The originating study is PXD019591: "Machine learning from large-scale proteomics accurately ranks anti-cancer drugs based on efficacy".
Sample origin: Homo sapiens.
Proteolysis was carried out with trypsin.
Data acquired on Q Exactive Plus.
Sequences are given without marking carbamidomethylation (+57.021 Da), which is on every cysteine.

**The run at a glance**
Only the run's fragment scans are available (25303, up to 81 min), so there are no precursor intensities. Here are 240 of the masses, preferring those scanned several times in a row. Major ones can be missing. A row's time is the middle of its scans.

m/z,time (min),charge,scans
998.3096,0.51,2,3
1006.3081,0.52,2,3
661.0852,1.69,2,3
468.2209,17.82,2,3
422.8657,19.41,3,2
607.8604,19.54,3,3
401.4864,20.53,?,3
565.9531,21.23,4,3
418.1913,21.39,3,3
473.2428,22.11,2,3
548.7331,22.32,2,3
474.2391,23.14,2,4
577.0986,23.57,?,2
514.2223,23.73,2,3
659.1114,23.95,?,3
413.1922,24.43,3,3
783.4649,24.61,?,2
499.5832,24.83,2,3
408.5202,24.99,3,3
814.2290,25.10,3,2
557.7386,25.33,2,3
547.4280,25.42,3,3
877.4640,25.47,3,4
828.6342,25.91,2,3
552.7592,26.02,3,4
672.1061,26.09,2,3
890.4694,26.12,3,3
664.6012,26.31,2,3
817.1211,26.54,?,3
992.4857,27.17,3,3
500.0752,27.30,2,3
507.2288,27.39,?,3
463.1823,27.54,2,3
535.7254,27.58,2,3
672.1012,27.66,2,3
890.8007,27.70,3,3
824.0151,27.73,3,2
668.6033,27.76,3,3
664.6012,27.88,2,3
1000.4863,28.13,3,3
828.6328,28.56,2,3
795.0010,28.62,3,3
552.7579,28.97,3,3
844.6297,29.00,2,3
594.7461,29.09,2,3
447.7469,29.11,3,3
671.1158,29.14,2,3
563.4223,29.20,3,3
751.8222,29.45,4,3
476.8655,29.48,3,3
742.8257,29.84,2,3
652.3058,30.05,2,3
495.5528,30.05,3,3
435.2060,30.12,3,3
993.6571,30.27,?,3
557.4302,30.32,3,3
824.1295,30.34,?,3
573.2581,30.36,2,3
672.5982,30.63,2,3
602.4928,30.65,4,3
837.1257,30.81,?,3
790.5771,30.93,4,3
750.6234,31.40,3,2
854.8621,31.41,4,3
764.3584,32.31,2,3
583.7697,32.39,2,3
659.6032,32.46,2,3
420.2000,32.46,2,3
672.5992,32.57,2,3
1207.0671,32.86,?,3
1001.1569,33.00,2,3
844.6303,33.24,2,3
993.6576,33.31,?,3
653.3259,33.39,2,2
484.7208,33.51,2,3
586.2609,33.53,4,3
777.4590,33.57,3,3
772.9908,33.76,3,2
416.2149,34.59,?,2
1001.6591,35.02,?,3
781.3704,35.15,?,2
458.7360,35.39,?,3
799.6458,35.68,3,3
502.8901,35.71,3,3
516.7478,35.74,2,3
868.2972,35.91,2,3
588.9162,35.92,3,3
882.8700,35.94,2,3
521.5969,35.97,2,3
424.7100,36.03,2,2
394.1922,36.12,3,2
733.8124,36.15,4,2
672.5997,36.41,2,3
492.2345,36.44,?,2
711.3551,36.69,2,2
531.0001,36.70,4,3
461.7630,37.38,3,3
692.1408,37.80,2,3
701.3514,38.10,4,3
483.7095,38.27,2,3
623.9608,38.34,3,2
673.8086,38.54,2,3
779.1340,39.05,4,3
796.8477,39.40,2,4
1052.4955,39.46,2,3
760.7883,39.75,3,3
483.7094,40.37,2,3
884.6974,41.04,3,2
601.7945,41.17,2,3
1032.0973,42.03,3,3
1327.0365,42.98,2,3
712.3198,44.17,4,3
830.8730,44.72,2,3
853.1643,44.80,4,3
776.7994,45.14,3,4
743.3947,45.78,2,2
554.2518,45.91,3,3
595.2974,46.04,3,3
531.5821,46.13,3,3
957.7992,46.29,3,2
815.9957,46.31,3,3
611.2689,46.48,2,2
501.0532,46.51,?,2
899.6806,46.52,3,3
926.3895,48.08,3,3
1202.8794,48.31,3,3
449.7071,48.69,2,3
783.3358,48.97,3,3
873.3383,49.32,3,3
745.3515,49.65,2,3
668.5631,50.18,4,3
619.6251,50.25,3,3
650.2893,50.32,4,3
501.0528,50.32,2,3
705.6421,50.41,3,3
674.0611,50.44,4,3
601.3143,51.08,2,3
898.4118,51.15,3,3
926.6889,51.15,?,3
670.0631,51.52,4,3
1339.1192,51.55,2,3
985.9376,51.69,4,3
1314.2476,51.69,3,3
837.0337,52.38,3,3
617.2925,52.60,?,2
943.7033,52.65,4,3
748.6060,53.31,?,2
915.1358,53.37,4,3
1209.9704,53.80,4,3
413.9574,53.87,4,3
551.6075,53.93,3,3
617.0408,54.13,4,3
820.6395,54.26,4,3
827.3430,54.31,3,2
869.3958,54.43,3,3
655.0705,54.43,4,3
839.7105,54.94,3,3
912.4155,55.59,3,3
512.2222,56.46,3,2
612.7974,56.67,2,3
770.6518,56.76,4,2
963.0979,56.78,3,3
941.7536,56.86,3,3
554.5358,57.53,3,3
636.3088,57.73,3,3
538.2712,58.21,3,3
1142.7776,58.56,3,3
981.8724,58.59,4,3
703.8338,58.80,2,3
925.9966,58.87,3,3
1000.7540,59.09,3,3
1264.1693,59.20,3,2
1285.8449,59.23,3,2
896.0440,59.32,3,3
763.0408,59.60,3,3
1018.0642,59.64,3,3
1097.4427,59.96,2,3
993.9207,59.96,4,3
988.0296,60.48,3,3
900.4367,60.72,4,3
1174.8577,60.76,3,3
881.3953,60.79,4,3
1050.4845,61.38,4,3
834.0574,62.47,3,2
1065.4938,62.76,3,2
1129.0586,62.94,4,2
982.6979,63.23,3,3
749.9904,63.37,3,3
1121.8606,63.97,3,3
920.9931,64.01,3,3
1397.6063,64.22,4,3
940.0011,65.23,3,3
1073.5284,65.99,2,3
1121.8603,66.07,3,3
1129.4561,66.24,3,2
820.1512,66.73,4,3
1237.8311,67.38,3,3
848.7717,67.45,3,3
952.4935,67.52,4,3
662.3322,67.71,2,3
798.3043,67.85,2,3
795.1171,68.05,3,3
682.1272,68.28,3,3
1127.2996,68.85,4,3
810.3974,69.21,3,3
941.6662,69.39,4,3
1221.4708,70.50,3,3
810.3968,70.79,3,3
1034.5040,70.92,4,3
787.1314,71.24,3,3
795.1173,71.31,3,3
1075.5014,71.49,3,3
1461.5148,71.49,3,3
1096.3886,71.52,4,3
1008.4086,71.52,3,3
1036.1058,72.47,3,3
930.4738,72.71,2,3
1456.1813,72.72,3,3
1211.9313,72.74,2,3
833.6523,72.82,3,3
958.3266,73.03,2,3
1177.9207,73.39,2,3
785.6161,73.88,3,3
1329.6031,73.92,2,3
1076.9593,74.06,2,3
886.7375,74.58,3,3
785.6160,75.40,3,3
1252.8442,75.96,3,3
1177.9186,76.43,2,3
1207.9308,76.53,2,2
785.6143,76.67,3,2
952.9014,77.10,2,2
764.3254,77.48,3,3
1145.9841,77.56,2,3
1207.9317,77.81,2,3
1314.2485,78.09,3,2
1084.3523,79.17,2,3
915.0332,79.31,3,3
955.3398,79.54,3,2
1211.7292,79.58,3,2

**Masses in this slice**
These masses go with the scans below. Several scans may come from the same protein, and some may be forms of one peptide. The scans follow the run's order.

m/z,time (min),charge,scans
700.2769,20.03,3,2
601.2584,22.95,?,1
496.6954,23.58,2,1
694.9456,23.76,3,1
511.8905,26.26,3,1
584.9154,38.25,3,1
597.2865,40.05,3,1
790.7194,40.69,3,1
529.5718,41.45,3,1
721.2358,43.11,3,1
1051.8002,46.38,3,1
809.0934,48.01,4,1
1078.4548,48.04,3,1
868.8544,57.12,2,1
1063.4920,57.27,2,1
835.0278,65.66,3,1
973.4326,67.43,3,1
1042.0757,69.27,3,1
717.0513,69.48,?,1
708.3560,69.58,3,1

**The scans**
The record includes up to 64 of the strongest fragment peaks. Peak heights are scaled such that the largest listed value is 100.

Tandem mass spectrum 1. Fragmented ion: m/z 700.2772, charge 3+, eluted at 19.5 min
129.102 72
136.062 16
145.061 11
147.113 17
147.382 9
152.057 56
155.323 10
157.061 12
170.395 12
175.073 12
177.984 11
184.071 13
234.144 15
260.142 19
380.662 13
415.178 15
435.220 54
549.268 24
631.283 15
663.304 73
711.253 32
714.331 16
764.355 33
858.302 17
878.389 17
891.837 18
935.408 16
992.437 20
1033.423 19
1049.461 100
Peak labels:
y1: 147.113
y2: 234.144
y4: 435.220
y5: 549.268
y6: 663.304
y7: 764.355
y8: 878.389
y9: 935.408
y10: 992.437
y11: 1049.461
b2: 260.142
y1-H2O: 129.102
b7-H3PO4: 631.283
b7-H2O: 711.253
internal-GS: 145.061
internal-SS-H2O: 157.061
internal-SS: 175.073
Best match: KMS(+79.97)GGSTM(+15.99)SSGGGNTNNSNSK (more likely than not, 65%); else KMSGGS(+79.97)TM(+15.99)SSGGGNTNNSNSK (less likely, 20%); else KMSGGST(+79.97)M(+15.99)SSGGGNTNNSNSK (less likely, 5%)
The peaks do not settle the modification site.
Protein: LIM domain-binding protein 1 (LDB1, Q86U70)

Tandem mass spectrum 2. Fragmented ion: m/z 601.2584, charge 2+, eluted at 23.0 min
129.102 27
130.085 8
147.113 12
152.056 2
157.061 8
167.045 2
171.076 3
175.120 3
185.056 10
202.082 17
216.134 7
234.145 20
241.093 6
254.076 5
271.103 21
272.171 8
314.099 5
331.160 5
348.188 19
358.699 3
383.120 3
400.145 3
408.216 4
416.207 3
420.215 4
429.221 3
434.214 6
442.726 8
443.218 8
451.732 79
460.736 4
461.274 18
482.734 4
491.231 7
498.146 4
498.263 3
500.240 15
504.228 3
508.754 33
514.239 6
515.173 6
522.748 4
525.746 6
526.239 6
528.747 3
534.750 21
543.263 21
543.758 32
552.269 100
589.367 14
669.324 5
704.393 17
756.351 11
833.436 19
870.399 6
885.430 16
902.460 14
Peak labels:
y1: 147.113
y2: 234.145
y3: 348.188
y4: 461.274
y5: 589.367
y6: 704.393
y7: 833.436
b2: 202.082
y1-H2O: 129.102
y1-NH3: 130.085
y2-H2O: 216.134
y3-NH3: 331.160
y7-H2O^2+: 408.216
y8-H3PO4: 902.460
y8-H3PO4^2+: 451.732
y9-H3PO4^2+: 508.754
b2-NH3: 185.056
b3-H3PO4: 271.103
b4-H3PO4: 400.145
b5-H3PO4: 515.173
b7-H3PO4: 756.351
b8-H3PO4: 870.399
precursor-H3PO4^2+: 552.269
Best match: SNS(+79.97)EDKLNSK (almost certain, 99%)
Protein: STE20-like serine/threonine-protein kinase (SLK, Q9H2G2)

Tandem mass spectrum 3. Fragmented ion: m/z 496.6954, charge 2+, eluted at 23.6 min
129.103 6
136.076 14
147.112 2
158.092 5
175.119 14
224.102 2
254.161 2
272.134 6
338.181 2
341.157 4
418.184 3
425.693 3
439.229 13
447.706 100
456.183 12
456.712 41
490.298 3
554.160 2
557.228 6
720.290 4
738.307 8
Peak labels:
y1: 175.119
y2: 338.181
y3: 439.229
b2: 272.134
b4: 554.160
y1-NH3: 158.092
y6-H3PO4: 738.307
b3-H3PO4: 341.157
b4-H3PO4: 456.183
b5-H3PO4: 557.228
b6-H3PO4: 720.290
precursor-H3PO4^2+: 447.706
imm. Y: 136.076
Best match: RDS(+79.97)DTYR (almost certain, 99%)
Protein: Dual specificity protein kinase CLK3 (CLK3, P49761)

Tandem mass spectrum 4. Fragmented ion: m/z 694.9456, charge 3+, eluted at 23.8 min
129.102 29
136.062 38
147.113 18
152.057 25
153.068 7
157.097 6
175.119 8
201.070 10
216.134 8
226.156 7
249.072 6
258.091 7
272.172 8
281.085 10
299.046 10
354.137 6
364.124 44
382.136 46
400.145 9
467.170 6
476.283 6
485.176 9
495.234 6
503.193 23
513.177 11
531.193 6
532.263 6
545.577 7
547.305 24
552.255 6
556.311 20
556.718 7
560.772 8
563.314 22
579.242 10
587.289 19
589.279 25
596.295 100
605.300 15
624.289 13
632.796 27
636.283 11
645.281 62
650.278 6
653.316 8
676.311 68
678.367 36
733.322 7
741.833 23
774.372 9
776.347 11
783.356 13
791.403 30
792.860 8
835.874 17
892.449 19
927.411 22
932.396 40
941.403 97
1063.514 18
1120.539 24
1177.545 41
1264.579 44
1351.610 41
Peak labels:
y1: 147.113
y4: 476.283
y5: 563.314
y7: 791.403
y8: 892.449
y10: 1063.514
y10^2+: 532.263
y11: 1120.539
y11^2+: 560.772
y12: 1177.545
y12^2+: 589.279
y13: 1264.579
y13^2+: 632.796
y14: 1351.610
y14^2+: 676.311
y15^2+: 741.833
y17^2+: 835.874
b2: 299.046
y1-H2O: 129.102
y7-NH3: 774.372
y9-NH3^2+: 495.234
y11-NH3^2+: 552.255
y13-NH3^2+: 624.289
y15-NH3^2+: 733.322
y16-H2O^2+: 783.356
y20-H3PO4^2+: 927.411
b2-H3PO4: 201.070
b3-H3PO4: 258.091
b6-H3PO4: 503.193
internal-SK: 216.134
Best match: MS(+79.97)GGSTMSSGGGNTNNSNSKK (highly likely, 95%)
Protein: LIM domain-binding protein 1 (LDB1, Q86U70)

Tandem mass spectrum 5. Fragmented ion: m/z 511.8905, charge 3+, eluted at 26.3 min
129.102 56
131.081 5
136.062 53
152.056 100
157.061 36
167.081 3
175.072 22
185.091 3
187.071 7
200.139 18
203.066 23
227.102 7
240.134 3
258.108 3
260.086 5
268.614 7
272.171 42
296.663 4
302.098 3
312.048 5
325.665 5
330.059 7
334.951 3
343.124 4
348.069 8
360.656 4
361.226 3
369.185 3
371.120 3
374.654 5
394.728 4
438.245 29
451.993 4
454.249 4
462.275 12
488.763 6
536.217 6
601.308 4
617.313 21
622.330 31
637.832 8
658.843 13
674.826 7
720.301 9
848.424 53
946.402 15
Peak labels:
y2: 272.171
y4: 536.217
y4^2+: 268.614
y6: 720.301
y6^2+: 360.656
y8: 946.402
b2: 203.066
b3: 260.086
y4-H3PO4: 438.245
y6-H3PO4: 622.330
y8-H3PO4: 848.424
y9-H3PO4^2+: 488.763
y12-H3PO4^2+: 617.313
y13-H3PO4^2+: 674.826
b4-H2O: 371.120
a2: 175.072
internal-PS-H2O: 167.081
internal-PS: 185.091
internal-GE: 187.071
internal-AK: 200.139
internal-PE: 227.102
internal-GEA: 258.108
internal-DGE: 302.098
Best match: SDGEAKPEPSPS(+79.97)PR (almost certain, 99%)
Protein: DNA (cytosine-5)-methyltransferase 1 (DNMT1, P26358)

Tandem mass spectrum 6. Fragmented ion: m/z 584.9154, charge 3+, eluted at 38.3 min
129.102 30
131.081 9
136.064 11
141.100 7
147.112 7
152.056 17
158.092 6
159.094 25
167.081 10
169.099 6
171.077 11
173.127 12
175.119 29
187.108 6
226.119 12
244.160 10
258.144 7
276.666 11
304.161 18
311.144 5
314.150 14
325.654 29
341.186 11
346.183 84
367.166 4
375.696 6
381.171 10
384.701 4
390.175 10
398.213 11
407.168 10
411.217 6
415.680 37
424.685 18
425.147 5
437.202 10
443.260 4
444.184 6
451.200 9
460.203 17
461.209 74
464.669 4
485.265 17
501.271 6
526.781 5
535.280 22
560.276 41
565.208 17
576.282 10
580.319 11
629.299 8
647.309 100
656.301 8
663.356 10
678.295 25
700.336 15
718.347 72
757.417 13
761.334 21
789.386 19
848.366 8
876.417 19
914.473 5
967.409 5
Peak labels:
y1: 175.119
y3: 346.183
y4: 461.209
y5: 560.276
y6: 647.309
y7: 718.347
y8: 789.386
y9: 876.417
y1-NH3: 158.092
y4-NH3: 444.184
y6-H2O: 629.299
y7-H2O: 700.336
b4-H3PO4: 398.213
b5-H3PO4: 565.208
b6-H3PO4: 678.295
b7-H3PO4^2+: 390.175
internal-SV-H2O: 169.099
internal-SV: 187.108
internal-ASV: 258.144
Best match: S(+79.97)RTAS(+79.97)LTSAASVDGNR (more likely than not, 75%); else SRT(+79.97)AS(+79.97)LTSAASVDGNR (less likely, 20%)
The peaks do not settle the modification site.
Protein: Protein NDRG2 (NDRG2, Q9UN36)

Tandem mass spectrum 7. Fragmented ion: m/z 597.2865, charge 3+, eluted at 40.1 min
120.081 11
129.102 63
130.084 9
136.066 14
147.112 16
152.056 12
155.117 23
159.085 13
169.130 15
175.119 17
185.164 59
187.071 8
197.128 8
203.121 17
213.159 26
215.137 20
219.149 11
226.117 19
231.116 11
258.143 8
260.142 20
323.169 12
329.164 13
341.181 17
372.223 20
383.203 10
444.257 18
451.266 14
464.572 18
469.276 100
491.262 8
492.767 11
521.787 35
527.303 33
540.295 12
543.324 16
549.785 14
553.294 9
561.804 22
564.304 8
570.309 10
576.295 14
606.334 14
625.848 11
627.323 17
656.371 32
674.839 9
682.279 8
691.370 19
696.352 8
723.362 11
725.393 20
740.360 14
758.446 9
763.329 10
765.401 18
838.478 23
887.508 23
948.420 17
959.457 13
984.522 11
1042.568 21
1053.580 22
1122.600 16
Peak labels:
y1: 147.112
y3: 372.223
y4: 469.276
y5: 606.334
y8: 887.508
y8^2+: 444.257
b2: 213.159
y1-H2O: 129.102
y1-NH3: 130.084
y2-NH3: 258.143
y4-H2O: 451.266
y10-H3PO4: 1053.580
y12-H3PO4^2+: 674.839
y13-H3PO4^2+: 740.360
a2: 185.164
internal-PPQ: 323.169
Best match: VLMKS(+79.97)PS(+79.97)PALHPPQK (almost certain, 99%)
Protein: 3'-5' RNA helicase YTHDC2 (YTHDC2, Q9H6S0)

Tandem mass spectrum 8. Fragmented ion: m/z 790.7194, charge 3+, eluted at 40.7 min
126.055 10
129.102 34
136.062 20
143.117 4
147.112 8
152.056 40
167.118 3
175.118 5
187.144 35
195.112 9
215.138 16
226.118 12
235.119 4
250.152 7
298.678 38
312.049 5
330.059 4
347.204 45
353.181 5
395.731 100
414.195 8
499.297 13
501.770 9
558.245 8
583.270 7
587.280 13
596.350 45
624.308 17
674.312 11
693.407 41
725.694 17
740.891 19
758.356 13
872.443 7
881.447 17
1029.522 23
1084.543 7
Peak labels:
y1: 175.118
y5: 499.297
y5^2+: 250.152
y6: 596.350
y6^2+: 298.678
y7: 693.407
y7^2+: 347.204
y8^2+: 395.731
b2: 215.138
y21-H3PO4^2+: 1029.522
a2: 187.144
internal-PP-CO: 167.118
internal-PP: 195.112
Best match: TLSS(+79.97)PSNRPSGETSVPPPPAVGR (about even, 40%); else TLSSPSNRPSGETS(+79.97)VPPPPAVGR (less likely, 15%); else TLS(+79.97)SPSNRPSGETSVPPPPAVGR (less likely, 10%); else TLSSPSNRPSGET(+79.97)SVPPPPAVGR (less likely, 10%); else another sequence or form (less likely, 25%)
The peaks do not settle the modification site.
Protein: Ataxin-2-like protein (ATXN2L, Q8WWM7), if the peptide is right

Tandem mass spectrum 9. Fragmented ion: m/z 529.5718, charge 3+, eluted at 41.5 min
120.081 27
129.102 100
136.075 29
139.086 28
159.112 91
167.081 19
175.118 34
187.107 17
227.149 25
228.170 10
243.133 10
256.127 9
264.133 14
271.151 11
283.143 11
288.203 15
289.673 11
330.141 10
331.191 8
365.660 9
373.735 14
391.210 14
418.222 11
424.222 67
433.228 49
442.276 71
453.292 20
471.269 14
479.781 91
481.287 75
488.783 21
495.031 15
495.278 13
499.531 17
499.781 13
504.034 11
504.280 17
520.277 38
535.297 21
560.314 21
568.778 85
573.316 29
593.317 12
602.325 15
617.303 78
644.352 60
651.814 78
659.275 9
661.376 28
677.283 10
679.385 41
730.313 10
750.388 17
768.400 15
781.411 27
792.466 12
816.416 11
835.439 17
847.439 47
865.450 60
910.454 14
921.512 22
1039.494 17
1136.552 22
Peak labels:
y1: 175.118
y4: 442.276
y5: 573.316
y6: 644.352
y7: 781.411
y7^2+: 391.210
y8: 910.454
y9: 1039.494
y10: 1136.552
y10^2+: 568.778
y11^2+: 617.303
b2: 187.107
y12-H3PO4^2+: 651.814
b3-H3PO4: 256.127
a2: 159.112
Best match: SVS(+79.97)PPEEHAMPIGR (almost certain, 99%)
Protein: Transcription factor ETV6 (ETV6, P41212)

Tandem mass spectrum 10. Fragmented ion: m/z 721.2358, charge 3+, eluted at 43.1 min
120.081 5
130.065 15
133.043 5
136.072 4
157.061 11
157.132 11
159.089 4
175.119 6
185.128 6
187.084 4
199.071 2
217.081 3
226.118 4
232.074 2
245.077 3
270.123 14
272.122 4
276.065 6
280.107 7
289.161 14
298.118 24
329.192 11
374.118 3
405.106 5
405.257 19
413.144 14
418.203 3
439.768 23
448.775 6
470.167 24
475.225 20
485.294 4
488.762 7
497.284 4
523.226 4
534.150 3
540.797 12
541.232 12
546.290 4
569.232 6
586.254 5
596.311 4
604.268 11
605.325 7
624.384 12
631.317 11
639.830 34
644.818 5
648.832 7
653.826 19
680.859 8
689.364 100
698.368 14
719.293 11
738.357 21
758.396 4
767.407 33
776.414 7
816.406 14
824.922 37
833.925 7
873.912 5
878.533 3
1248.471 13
Peak labels:
y1: 175.119
y3: 289.161
y4: 418.203
y5: 475.225
y6: 604.268
y7: 719.293
b2: 185.128
y6-H2O: 586.254
a2: 157.132
imm. F: 120.081
imm. C(cam): 133.043
Best match: IACDEEFS(+79.97)DS(+79.97)EDEGEGGR (highly likely, 90%)
Protein: Histone deacetylase 2 (HDAC2, Q92769)

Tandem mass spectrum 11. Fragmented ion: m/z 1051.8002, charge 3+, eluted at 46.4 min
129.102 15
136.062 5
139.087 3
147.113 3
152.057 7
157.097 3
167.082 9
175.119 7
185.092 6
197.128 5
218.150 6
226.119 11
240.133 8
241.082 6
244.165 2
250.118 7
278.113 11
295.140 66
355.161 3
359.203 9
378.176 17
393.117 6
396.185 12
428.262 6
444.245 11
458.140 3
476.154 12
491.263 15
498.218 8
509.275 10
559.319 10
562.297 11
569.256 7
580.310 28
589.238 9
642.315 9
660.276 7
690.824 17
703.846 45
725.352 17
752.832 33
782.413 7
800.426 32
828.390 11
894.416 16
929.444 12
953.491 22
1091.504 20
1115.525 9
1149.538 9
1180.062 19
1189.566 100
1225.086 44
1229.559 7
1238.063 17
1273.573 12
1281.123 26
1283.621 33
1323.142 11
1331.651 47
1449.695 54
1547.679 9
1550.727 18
Peak labels:
y1: 147.113
y2: 218.150
y4: 444.245
y7: 800.426
y10: 1115.525
y12: 1283.621
y12^2+: 642.315
y14: 1547.679
b3: 393.117
y1-H2O: 129.102
y7-H2O: 782.413
y14-H3PO4: 1449.695
y14-H3PO4^2+: 725.352
y21-H3PO4^2+: 1091.504
y23-H3PO4^2+: 1189.566
y23-H2O^2+: 1229.559
y24-H3PO4^2+: 1225.086
b2-H3PO4: 167.082
b3-H3PO4: 295.140
b4-H3PO4: 396.185
b4-H2O: 476.154
b5-H3PO4: 509.275
b5-H2O: 589.238
b6-H3PO4: 580.310
b6-H2O: 660.276
internal-VG: 157.097
internal-PV: 197.128
internal-PQ: 226.119
internal-PAA: 240.133
internal-PVGED: 498.218
internal-PVGEDA: 569.256
Best match: S(+79.97)PQTLAPVGEDAMKTPS(+79.97)PAAEDAREPEAK (almost certain, 98%)
Protein: Symplekin (SYMPK, Q92797)

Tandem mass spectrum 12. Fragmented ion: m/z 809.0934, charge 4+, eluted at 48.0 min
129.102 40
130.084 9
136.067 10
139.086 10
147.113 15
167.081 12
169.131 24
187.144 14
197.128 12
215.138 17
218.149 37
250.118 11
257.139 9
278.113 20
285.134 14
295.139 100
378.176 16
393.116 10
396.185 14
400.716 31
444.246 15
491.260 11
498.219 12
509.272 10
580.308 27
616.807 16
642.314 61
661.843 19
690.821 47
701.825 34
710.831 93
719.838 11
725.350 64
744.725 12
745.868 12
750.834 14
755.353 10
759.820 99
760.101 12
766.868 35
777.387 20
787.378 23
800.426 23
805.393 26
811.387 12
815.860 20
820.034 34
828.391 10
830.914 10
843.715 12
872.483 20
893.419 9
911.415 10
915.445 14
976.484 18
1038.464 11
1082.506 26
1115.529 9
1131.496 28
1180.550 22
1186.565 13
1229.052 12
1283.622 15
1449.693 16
Compared with scan 11, this peptide measures about 79.97 Da heavier. Shared peaks include that scan's b3, y1, y2, y4, y7, y10, y12 and y12^2+.
Peak labels:
y1: 147.113
y2: 218.149
y4: 444.246
y7: 800.426
y7^2+: 400.716
y8: 915.445
y10: 1115.529
y11: 1186.565
y12: 1283.622
y12^2+: 642.314
b3: 393.116
y1-H2O: 129.102
y1-NH3: 130.084
y14-H3PO4: 1449.693
y14-H3PO4^2+: 725.350
y15-H3PO4^2+: 815.860
y19-H3PO4^2+: 1038.464
y21-H3PO4^2+: 1131.496
b2-H3PO4: 167.081
b3-H3PO4: 295.139
b4-H3PO4: 396.185
b5-H3PO4: 509.272
b6-H3PO4: 580.308
internal-PVGED: 498.219
Best match: S(+79.97)PQTLAPVGEDAMKT(+79.97)PS(+79.97)PAAEDAREPEAK (almost certain, 99%)
Protein: Symplekin (SYMPK, Q92797)

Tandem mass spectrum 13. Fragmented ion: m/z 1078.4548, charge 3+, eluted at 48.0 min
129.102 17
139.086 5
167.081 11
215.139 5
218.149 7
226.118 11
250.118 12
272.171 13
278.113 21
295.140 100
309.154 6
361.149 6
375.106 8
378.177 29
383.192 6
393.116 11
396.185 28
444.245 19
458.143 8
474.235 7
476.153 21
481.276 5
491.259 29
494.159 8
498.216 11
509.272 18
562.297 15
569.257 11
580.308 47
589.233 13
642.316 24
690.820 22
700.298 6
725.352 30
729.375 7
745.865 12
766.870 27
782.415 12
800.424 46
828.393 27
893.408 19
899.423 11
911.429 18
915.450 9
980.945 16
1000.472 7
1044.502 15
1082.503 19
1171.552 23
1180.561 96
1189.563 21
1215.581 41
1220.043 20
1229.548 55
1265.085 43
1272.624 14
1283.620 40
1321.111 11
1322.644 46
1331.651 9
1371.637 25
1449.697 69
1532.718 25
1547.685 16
Same neutral mass as scan 12, at another charge and at about the same time. Recurring here: that scan's b3, y2, y4, y7, y8, y12 and y12^2+.
Peak labels:
y2: 218.149
y4: 444.245
y6: 729.375
y7: 800.424
y8: 915.450
y9: 1044.502
y12: 1283.620
y12^2+: 642.316
y14: 1547.685
b3: 393.116
b4: 494.159
y1-H2O: 129.102
y7-H2O: 782.415
y14-H3PO4: 1449.697
y14-H3PO4^2+: 725.352
y18-H3PO4^2+: 980.945
y23-H3PO4^2+: 1229.548
y24-H3PO4^2+: 1265.085
b2-H3PO4: 167.081
b3-H3PO4: 295.140
b3-H2O: 375.106
b4-H3PO4: 396.185
b4-H2O: 476.153
b5-H3PO4: 509.272
b5-H2O: 589.233
b6-H3PO4: 580.308
internal-TL: 215.139
internal-PQ: 226.118
internal-PVGE: 383.192
internal-PVGED: 498.216
internal-PVGEDA: 569.257
Best match: S(+79.97)PQTLAPVGEDAMKT(+79.97)PS(+79.97)PAAEDAREPEAK (highly likely, 90%)
Protein: Symplekin (SYMPK, Q92797)

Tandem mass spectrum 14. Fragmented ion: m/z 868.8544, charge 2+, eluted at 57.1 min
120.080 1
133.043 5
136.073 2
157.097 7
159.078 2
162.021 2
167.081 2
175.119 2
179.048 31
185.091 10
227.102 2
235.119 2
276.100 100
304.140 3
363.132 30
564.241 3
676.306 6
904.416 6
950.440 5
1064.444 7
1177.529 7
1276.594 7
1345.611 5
Peak labels:
y1: 179.048
y2: 276.100
y3: 363.132
y10: 1177.529
b2: 159.078
b7-H3PO4: 676.306
b9-H3PO4: 904.416
b10-H3PO4: 1064.444
b12-H3PO4: 1276.594
internal-SP-CO: 157.097
internal-SP-H2O: 167.081
internal-SP: 185.091
internal-PH: 235.119
internal-PHDVD: 564.241
imm. C(cam): 133.043
Best match: SAS(+79.97)PHDVDLCLVSPC (highly likely, 95%)
Protein: Microtubule-associated protein 1S (MAP1S, Q66K74)

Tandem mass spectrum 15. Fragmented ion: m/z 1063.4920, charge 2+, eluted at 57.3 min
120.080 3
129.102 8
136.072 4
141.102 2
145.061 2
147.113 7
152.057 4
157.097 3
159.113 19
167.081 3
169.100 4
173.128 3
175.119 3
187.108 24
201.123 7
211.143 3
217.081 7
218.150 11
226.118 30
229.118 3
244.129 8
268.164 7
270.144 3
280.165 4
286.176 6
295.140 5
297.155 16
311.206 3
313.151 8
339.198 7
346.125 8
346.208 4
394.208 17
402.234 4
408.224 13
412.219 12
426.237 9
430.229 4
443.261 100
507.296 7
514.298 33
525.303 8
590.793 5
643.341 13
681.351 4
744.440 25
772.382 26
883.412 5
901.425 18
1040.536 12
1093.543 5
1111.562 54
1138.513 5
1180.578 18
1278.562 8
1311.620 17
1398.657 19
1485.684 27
Peak labels:
y1: 147.113
y2: 218.150
y3: 346.208
y4: 443.261
y5: 514.298
y6: 643.341
y7: 772.382
y8: 901.425
y10: 1111.562
y11: 1278.562
b2: 187.108
b3: 286.176
b5: 430.229
y1-H2O: 129.102
y2-NH3: 201.123
y4-NH3: 426.237
y8-H2O: 883.412
y10-H2O: 1093.543
y11-H3PO4: 1180.578
y11-H3PO4^2+: 590.793
y12-H3PO4: 1311.620
y13-H3PO4: 1398.657
y14-H3PO4: 1485.684
b3-H2O: 268.164
b5-H2O: 412.219
b6-H2O: 525.303
a2: 159.113
a5: 402.234
internal-GS: 145.061
internal-VG: 157.097
internal-PL: 211.143
internal-PQ: 226.118
internal-VGS: 244.129
internal-APQ: 297.155
Best match: SVVGSLSSMS(+79.97)PLEEEAPQAK (almost certain, 99%)
Protein: Symplekin (SYMPK, Q92797)

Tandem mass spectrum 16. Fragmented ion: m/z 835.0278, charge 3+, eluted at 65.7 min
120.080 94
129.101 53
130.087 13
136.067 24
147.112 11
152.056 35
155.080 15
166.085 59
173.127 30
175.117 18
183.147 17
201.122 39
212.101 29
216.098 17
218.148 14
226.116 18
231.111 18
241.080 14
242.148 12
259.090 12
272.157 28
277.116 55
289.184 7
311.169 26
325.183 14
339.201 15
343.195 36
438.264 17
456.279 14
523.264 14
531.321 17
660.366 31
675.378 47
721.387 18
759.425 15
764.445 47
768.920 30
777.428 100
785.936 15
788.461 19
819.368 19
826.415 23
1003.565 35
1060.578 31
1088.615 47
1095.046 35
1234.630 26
Peak labels:
y1: 166.085
b2: 201.122
b3: 272.157
b4: 343.195
b5: 456.279
y2-H2O: 277.116
b4-H2O: 325.183
b5-H2O: 438.264
a2: 173.127
internal-VAA: 242.148
internal-PNV: 311.169
imm. F: 120.080
Best match: TVAAISQDSNPATPNVS(+79.97)TNMEEF (less likely, 25%); else TVAAISQDSNPAT(+79.97)PNVSTNMEEF (less likely, 20%); else TVAAISQDS(+79.97)NPATPNVSTNMEEF (less likely, 5%); else TVAAISQDSNPATPNVST(+79.97)NMEEF (less likely, 5%); else another sequence or form (about even, 45%)
The peaks do not settle the modification site.
Protein: Transcription factor Sp4 (SP4, Q02446), if the peptide is right

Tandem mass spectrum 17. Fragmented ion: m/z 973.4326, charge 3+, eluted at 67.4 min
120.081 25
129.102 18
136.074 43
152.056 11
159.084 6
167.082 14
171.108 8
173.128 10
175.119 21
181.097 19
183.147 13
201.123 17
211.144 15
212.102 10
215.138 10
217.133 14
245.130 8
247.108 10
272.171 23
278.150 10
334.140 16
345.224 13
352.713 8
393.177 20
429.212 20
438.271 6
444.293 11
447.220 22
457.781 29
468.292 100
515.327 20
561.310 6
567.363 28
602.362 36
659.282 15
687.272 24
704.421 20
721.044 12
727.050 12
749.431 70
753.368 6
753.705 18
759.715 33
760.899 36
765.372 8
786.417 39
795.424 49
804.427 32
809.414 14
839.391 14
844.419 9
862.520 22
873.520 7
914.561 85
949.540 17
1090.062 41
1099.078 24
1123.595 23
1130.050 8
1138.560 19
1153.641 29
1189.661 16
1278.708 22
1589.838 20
Peak labels:
y1: 175.119
y2: 272.171
y4: 468.292
y5: 567.363
y6: 704.421
y6^2+: 352.713
y8: 914.561
y8^2+: 457.781
y11: 1189.661
y15^2+: 844.419
b2: 201.123
y15-H3PO4: 1589.838
y15-H3PO4^2+: 795.424
y21-H3PO4^2+: 1138.560
b4-H3PO4: 447.220
a2: 173.128
internal-PPES(+79.97)PV: 687.272
imm. Y: 136.074
Best match: ISYT(+79.97)PPES(+79.97)PVPS(+79.97)YASSTPLHVPVPR (more likely than not, 75%); else another sequence or form (less likely, 25%)
Protein: Transcription factor ETV6 (ETV6, P41212), if the peptide is right

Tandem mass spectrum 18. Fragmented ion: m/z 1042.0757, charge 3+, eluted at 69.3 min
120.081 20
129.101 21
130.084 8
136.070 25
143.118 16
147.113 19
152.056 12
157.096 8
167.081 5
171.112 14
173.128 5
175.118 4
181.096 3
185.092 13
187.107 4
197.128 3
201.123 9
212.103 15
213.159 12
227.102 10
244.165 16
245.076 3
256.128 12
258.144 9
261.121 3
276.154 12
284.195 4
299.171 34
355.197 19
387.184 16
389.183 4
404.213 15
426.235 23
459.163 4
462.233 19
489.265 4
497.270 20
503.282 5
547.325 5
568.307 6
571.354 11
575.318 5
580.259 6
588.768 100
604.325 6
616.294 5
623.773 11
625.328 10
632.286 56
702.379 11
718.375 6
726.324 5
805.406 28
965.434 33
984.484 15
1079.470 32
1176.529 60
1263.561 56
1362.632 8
Peak labels:
y1: 147.113
y2: 276.154
y3: 404.213
y4: 503.282
y5: 604.325
y6: 718.375
y7: 805.406
y8: 965.434
y9: 1079.470
y10: 1176.529
y10^2+: 588.768
y11: 1263.561
y11^2+: 632.286
y12: 1362.632
b2: 171.112
b3: 299.171
b4: 462.233
b5: 575.318
y1-H2O: 129.101
y1-NH3: 130.084
y2-H2O: 258.144
y3-NH3: 387.184
y10-NH3^2+: 580.259
y11-NH3^2+: 623.773
a2: 143.118
a5: 547.325
internal-SP-CO: 157.096
internal-SP-H2O: 167.081
internal-TV-CO: 173.128
internal-SP: 185.092
internal-VS: 187.107
internal-TV: 201.123
internal-PN: 212.103
internal-ED: 245.076
internal-SPNC: 459.163
Best match: GIQYIDLS(+79.97)S(+79.97)DS(+79.97)EDVVSPNCSNTVQEK (highly likely, 90%)
Protein: SWI/SNF-related matrix-associated actin-dependent regulator of chromatin subfamily A containing DEAD/H box 1 (SMARCAD1, Q9H4L7)

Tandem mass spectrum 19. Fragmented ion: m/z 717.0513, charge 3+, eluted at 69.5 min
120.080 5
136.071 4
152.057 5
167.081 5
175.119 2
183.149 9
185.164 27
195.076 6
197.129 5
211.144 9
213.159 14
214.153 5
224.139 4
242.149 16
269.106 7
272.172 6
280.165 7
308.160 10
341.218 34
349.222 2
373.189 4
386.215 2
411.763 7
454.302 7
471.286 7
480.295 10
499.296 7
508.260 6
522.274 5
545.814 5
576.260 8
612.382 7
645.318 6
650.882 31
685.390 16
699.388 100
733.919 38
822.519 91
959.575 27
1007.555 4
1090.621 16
Peak labels:
y1: 175.119
y2: 272.172
y3: 386.215
y4: 499.296
y5: 612.382
y7: 822.519
y7^2+: 411.763
y8: 959.575
y8^2+: 480.295
y9: 1090.621
y9^2+: 545.814
y11^2+: 650.882
b2: 213.159
b3: 341.218
b4: 454.302
y12-H3PO4^2+: 685.390
y13-H3PO4^2+: 733.919
a2: 185.164
internal-PI-CO: 183.149
internal-PI: 211.144
internal-IQ-CO: 214.153
internal-IQ: 242.149
internal-MH: 269.106
internal-QLM: 373.189
Best match: VIQLMPS(+79.97)PIMHPLILNPR (almost certain, 99%)
Protein: Transcription factor ETV6 (ETV6, P41212)

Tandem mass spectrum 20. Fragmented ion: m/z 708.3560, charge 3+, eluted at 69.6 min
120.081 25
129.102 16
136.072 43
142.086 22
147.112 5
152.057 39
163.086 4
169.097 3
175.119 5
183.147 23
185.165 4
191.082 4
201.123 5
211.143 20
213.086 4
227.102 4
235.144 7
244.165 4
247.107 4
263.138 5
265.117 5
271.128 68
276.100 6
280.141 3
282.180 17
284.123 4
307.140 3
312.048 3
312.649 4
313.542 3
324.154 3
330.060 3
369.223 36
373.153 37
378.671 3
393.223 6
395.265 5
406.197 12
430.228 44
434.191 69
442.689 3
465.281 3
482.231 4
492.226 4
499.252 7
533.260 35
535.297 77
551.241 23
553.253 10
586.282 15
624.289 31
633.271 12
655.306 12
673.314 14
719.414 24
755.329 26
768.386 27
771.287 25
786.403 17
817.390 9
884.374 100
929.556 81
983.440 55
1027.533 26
Peak labels:
y1: 175.119
y3: 369.223
y5: 633.271
y7: 817.390
y9: 1027.533
b3: 280.141
b4: 393.223
b5: 553.253
b6: 624.289
b6^2+: 312.649
b7: 755.329
b8: 884.374
b8^2+: 442.689
b9: 983.440
b9^2+: 492.226
y5-H3PO4: 535.297
y7-H3PO4: 719.414
y9-H3PO4: 929.556
y9-H3PO4^2+: 465.281
internal-LP-CO: 183.147
internal-LP: 211.143
internal-PLA: 282.180
internal-LPLA: 395.265
Best match: HAALCAMEVLPLALPS(+79.97)PPR (almost certain, 99%)
Protein: ATPase family AAA domain-containing protein 2B (ATAD2B, Q9ULI0)

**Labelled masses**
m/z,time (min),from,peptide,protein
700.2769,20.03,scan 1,KMS(+79.97)GGSTM(+15.99)SSGGGNTNNSNSK (site uncertain),LDB1
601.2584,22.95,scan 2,SNS(+79.97)EDKLNSK,SLK
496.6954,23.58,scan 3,RDS(+79.97)DTYR,CLK3
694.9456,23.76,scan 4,MS(+79.97)GGSTMSSGGGNTNNSNSKK,LDB1
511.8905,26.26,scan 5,SDGEAKPEPSPS(+79.97)PR,DNMT1
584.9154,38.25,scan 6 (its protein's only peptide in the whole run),S(+79.97)RTAS(+79.97)LTSAASVDGNR (site uncertain),NDRG2 (rests on one peptide)
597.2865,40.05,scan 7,VLMKS(+79.97)PS(+79.97)PALHPPQK,YTHDC2
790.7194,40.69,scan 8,TLSS(+79.97)PSNRPSGETSVPPPPAVGR (only a guess),"ATXN2L, if the peptide is right"
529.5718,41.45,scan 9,SVS(+79.97)PPEEHAMPIGR,ETV6
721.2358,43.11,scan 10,IACDEEFS(+79.97)DS(+79.97)EDEGEGGR,HDAC2
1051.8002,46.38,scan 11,S(+79.97)PQTLAPVGEDAMKTPS(+79.97)PAAEDAREPEAK,SYMPK
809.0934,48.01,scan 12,S(+79.97)PQTLAPVGEDAMKT(+79.97)PS(+79.97)PAAEDAREPEAK,SYMPK
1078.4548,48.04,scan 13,S(+79.97)PQTLAPVGEDAMKT(+79.97)PS(+79.97)PAAEDAREPEAK,SYMPK
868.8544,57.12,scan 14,SAS(+79.97)PHDVDLCLVSPC,MAP1S
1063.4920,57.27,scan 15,SVVGSLSSMS(+79.97)PLEEEAPQAK,SYMPK
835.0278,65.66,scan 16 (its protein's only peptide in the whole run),TVAAISQDSNPATPNVS(+79.97)TNMEEF (only a guess),"SP4, if the peptide is right (rests on one peptide)"
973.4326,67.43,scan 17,ISYT(+79.97)PPES(+79.97)PVPS(+79.97)YASSTPLHVPVPR (uncertain),"ETV6, if the peptide is right"
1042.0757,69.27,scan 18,GIQYIDLS(+79.97)S(+79.97)DS(+79.97)EDVVSPNCSNTVQEK,SMARCAD1
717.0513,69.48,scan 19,VIQLMPS(+79.97)PIMHPLILNPR,ETV6
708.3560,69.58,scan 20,HAALCAMEVLPLALPS(+79.97)PPR,ATAD2B

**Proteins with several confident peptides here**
- Scans 1 and 4: 2 peptides of LIM domain-binding protein 1 (LDB1, Q86U70). These scans cover residues 300-321 of its 411 residues.
- Scans 9 and 19: 2 peptides of Transcription factor ETV6 (ETV6, P41212). These scans cover residues 265-282 and 321-334 of its 452 residues. Scan 17 may belong here too.
- Scans 11, 12, 13 and 15: 2 peptides of Symplekin (SYMPK, Q92797). These scans cover residues 501-520 and 1243-1271 of its 1274 residues.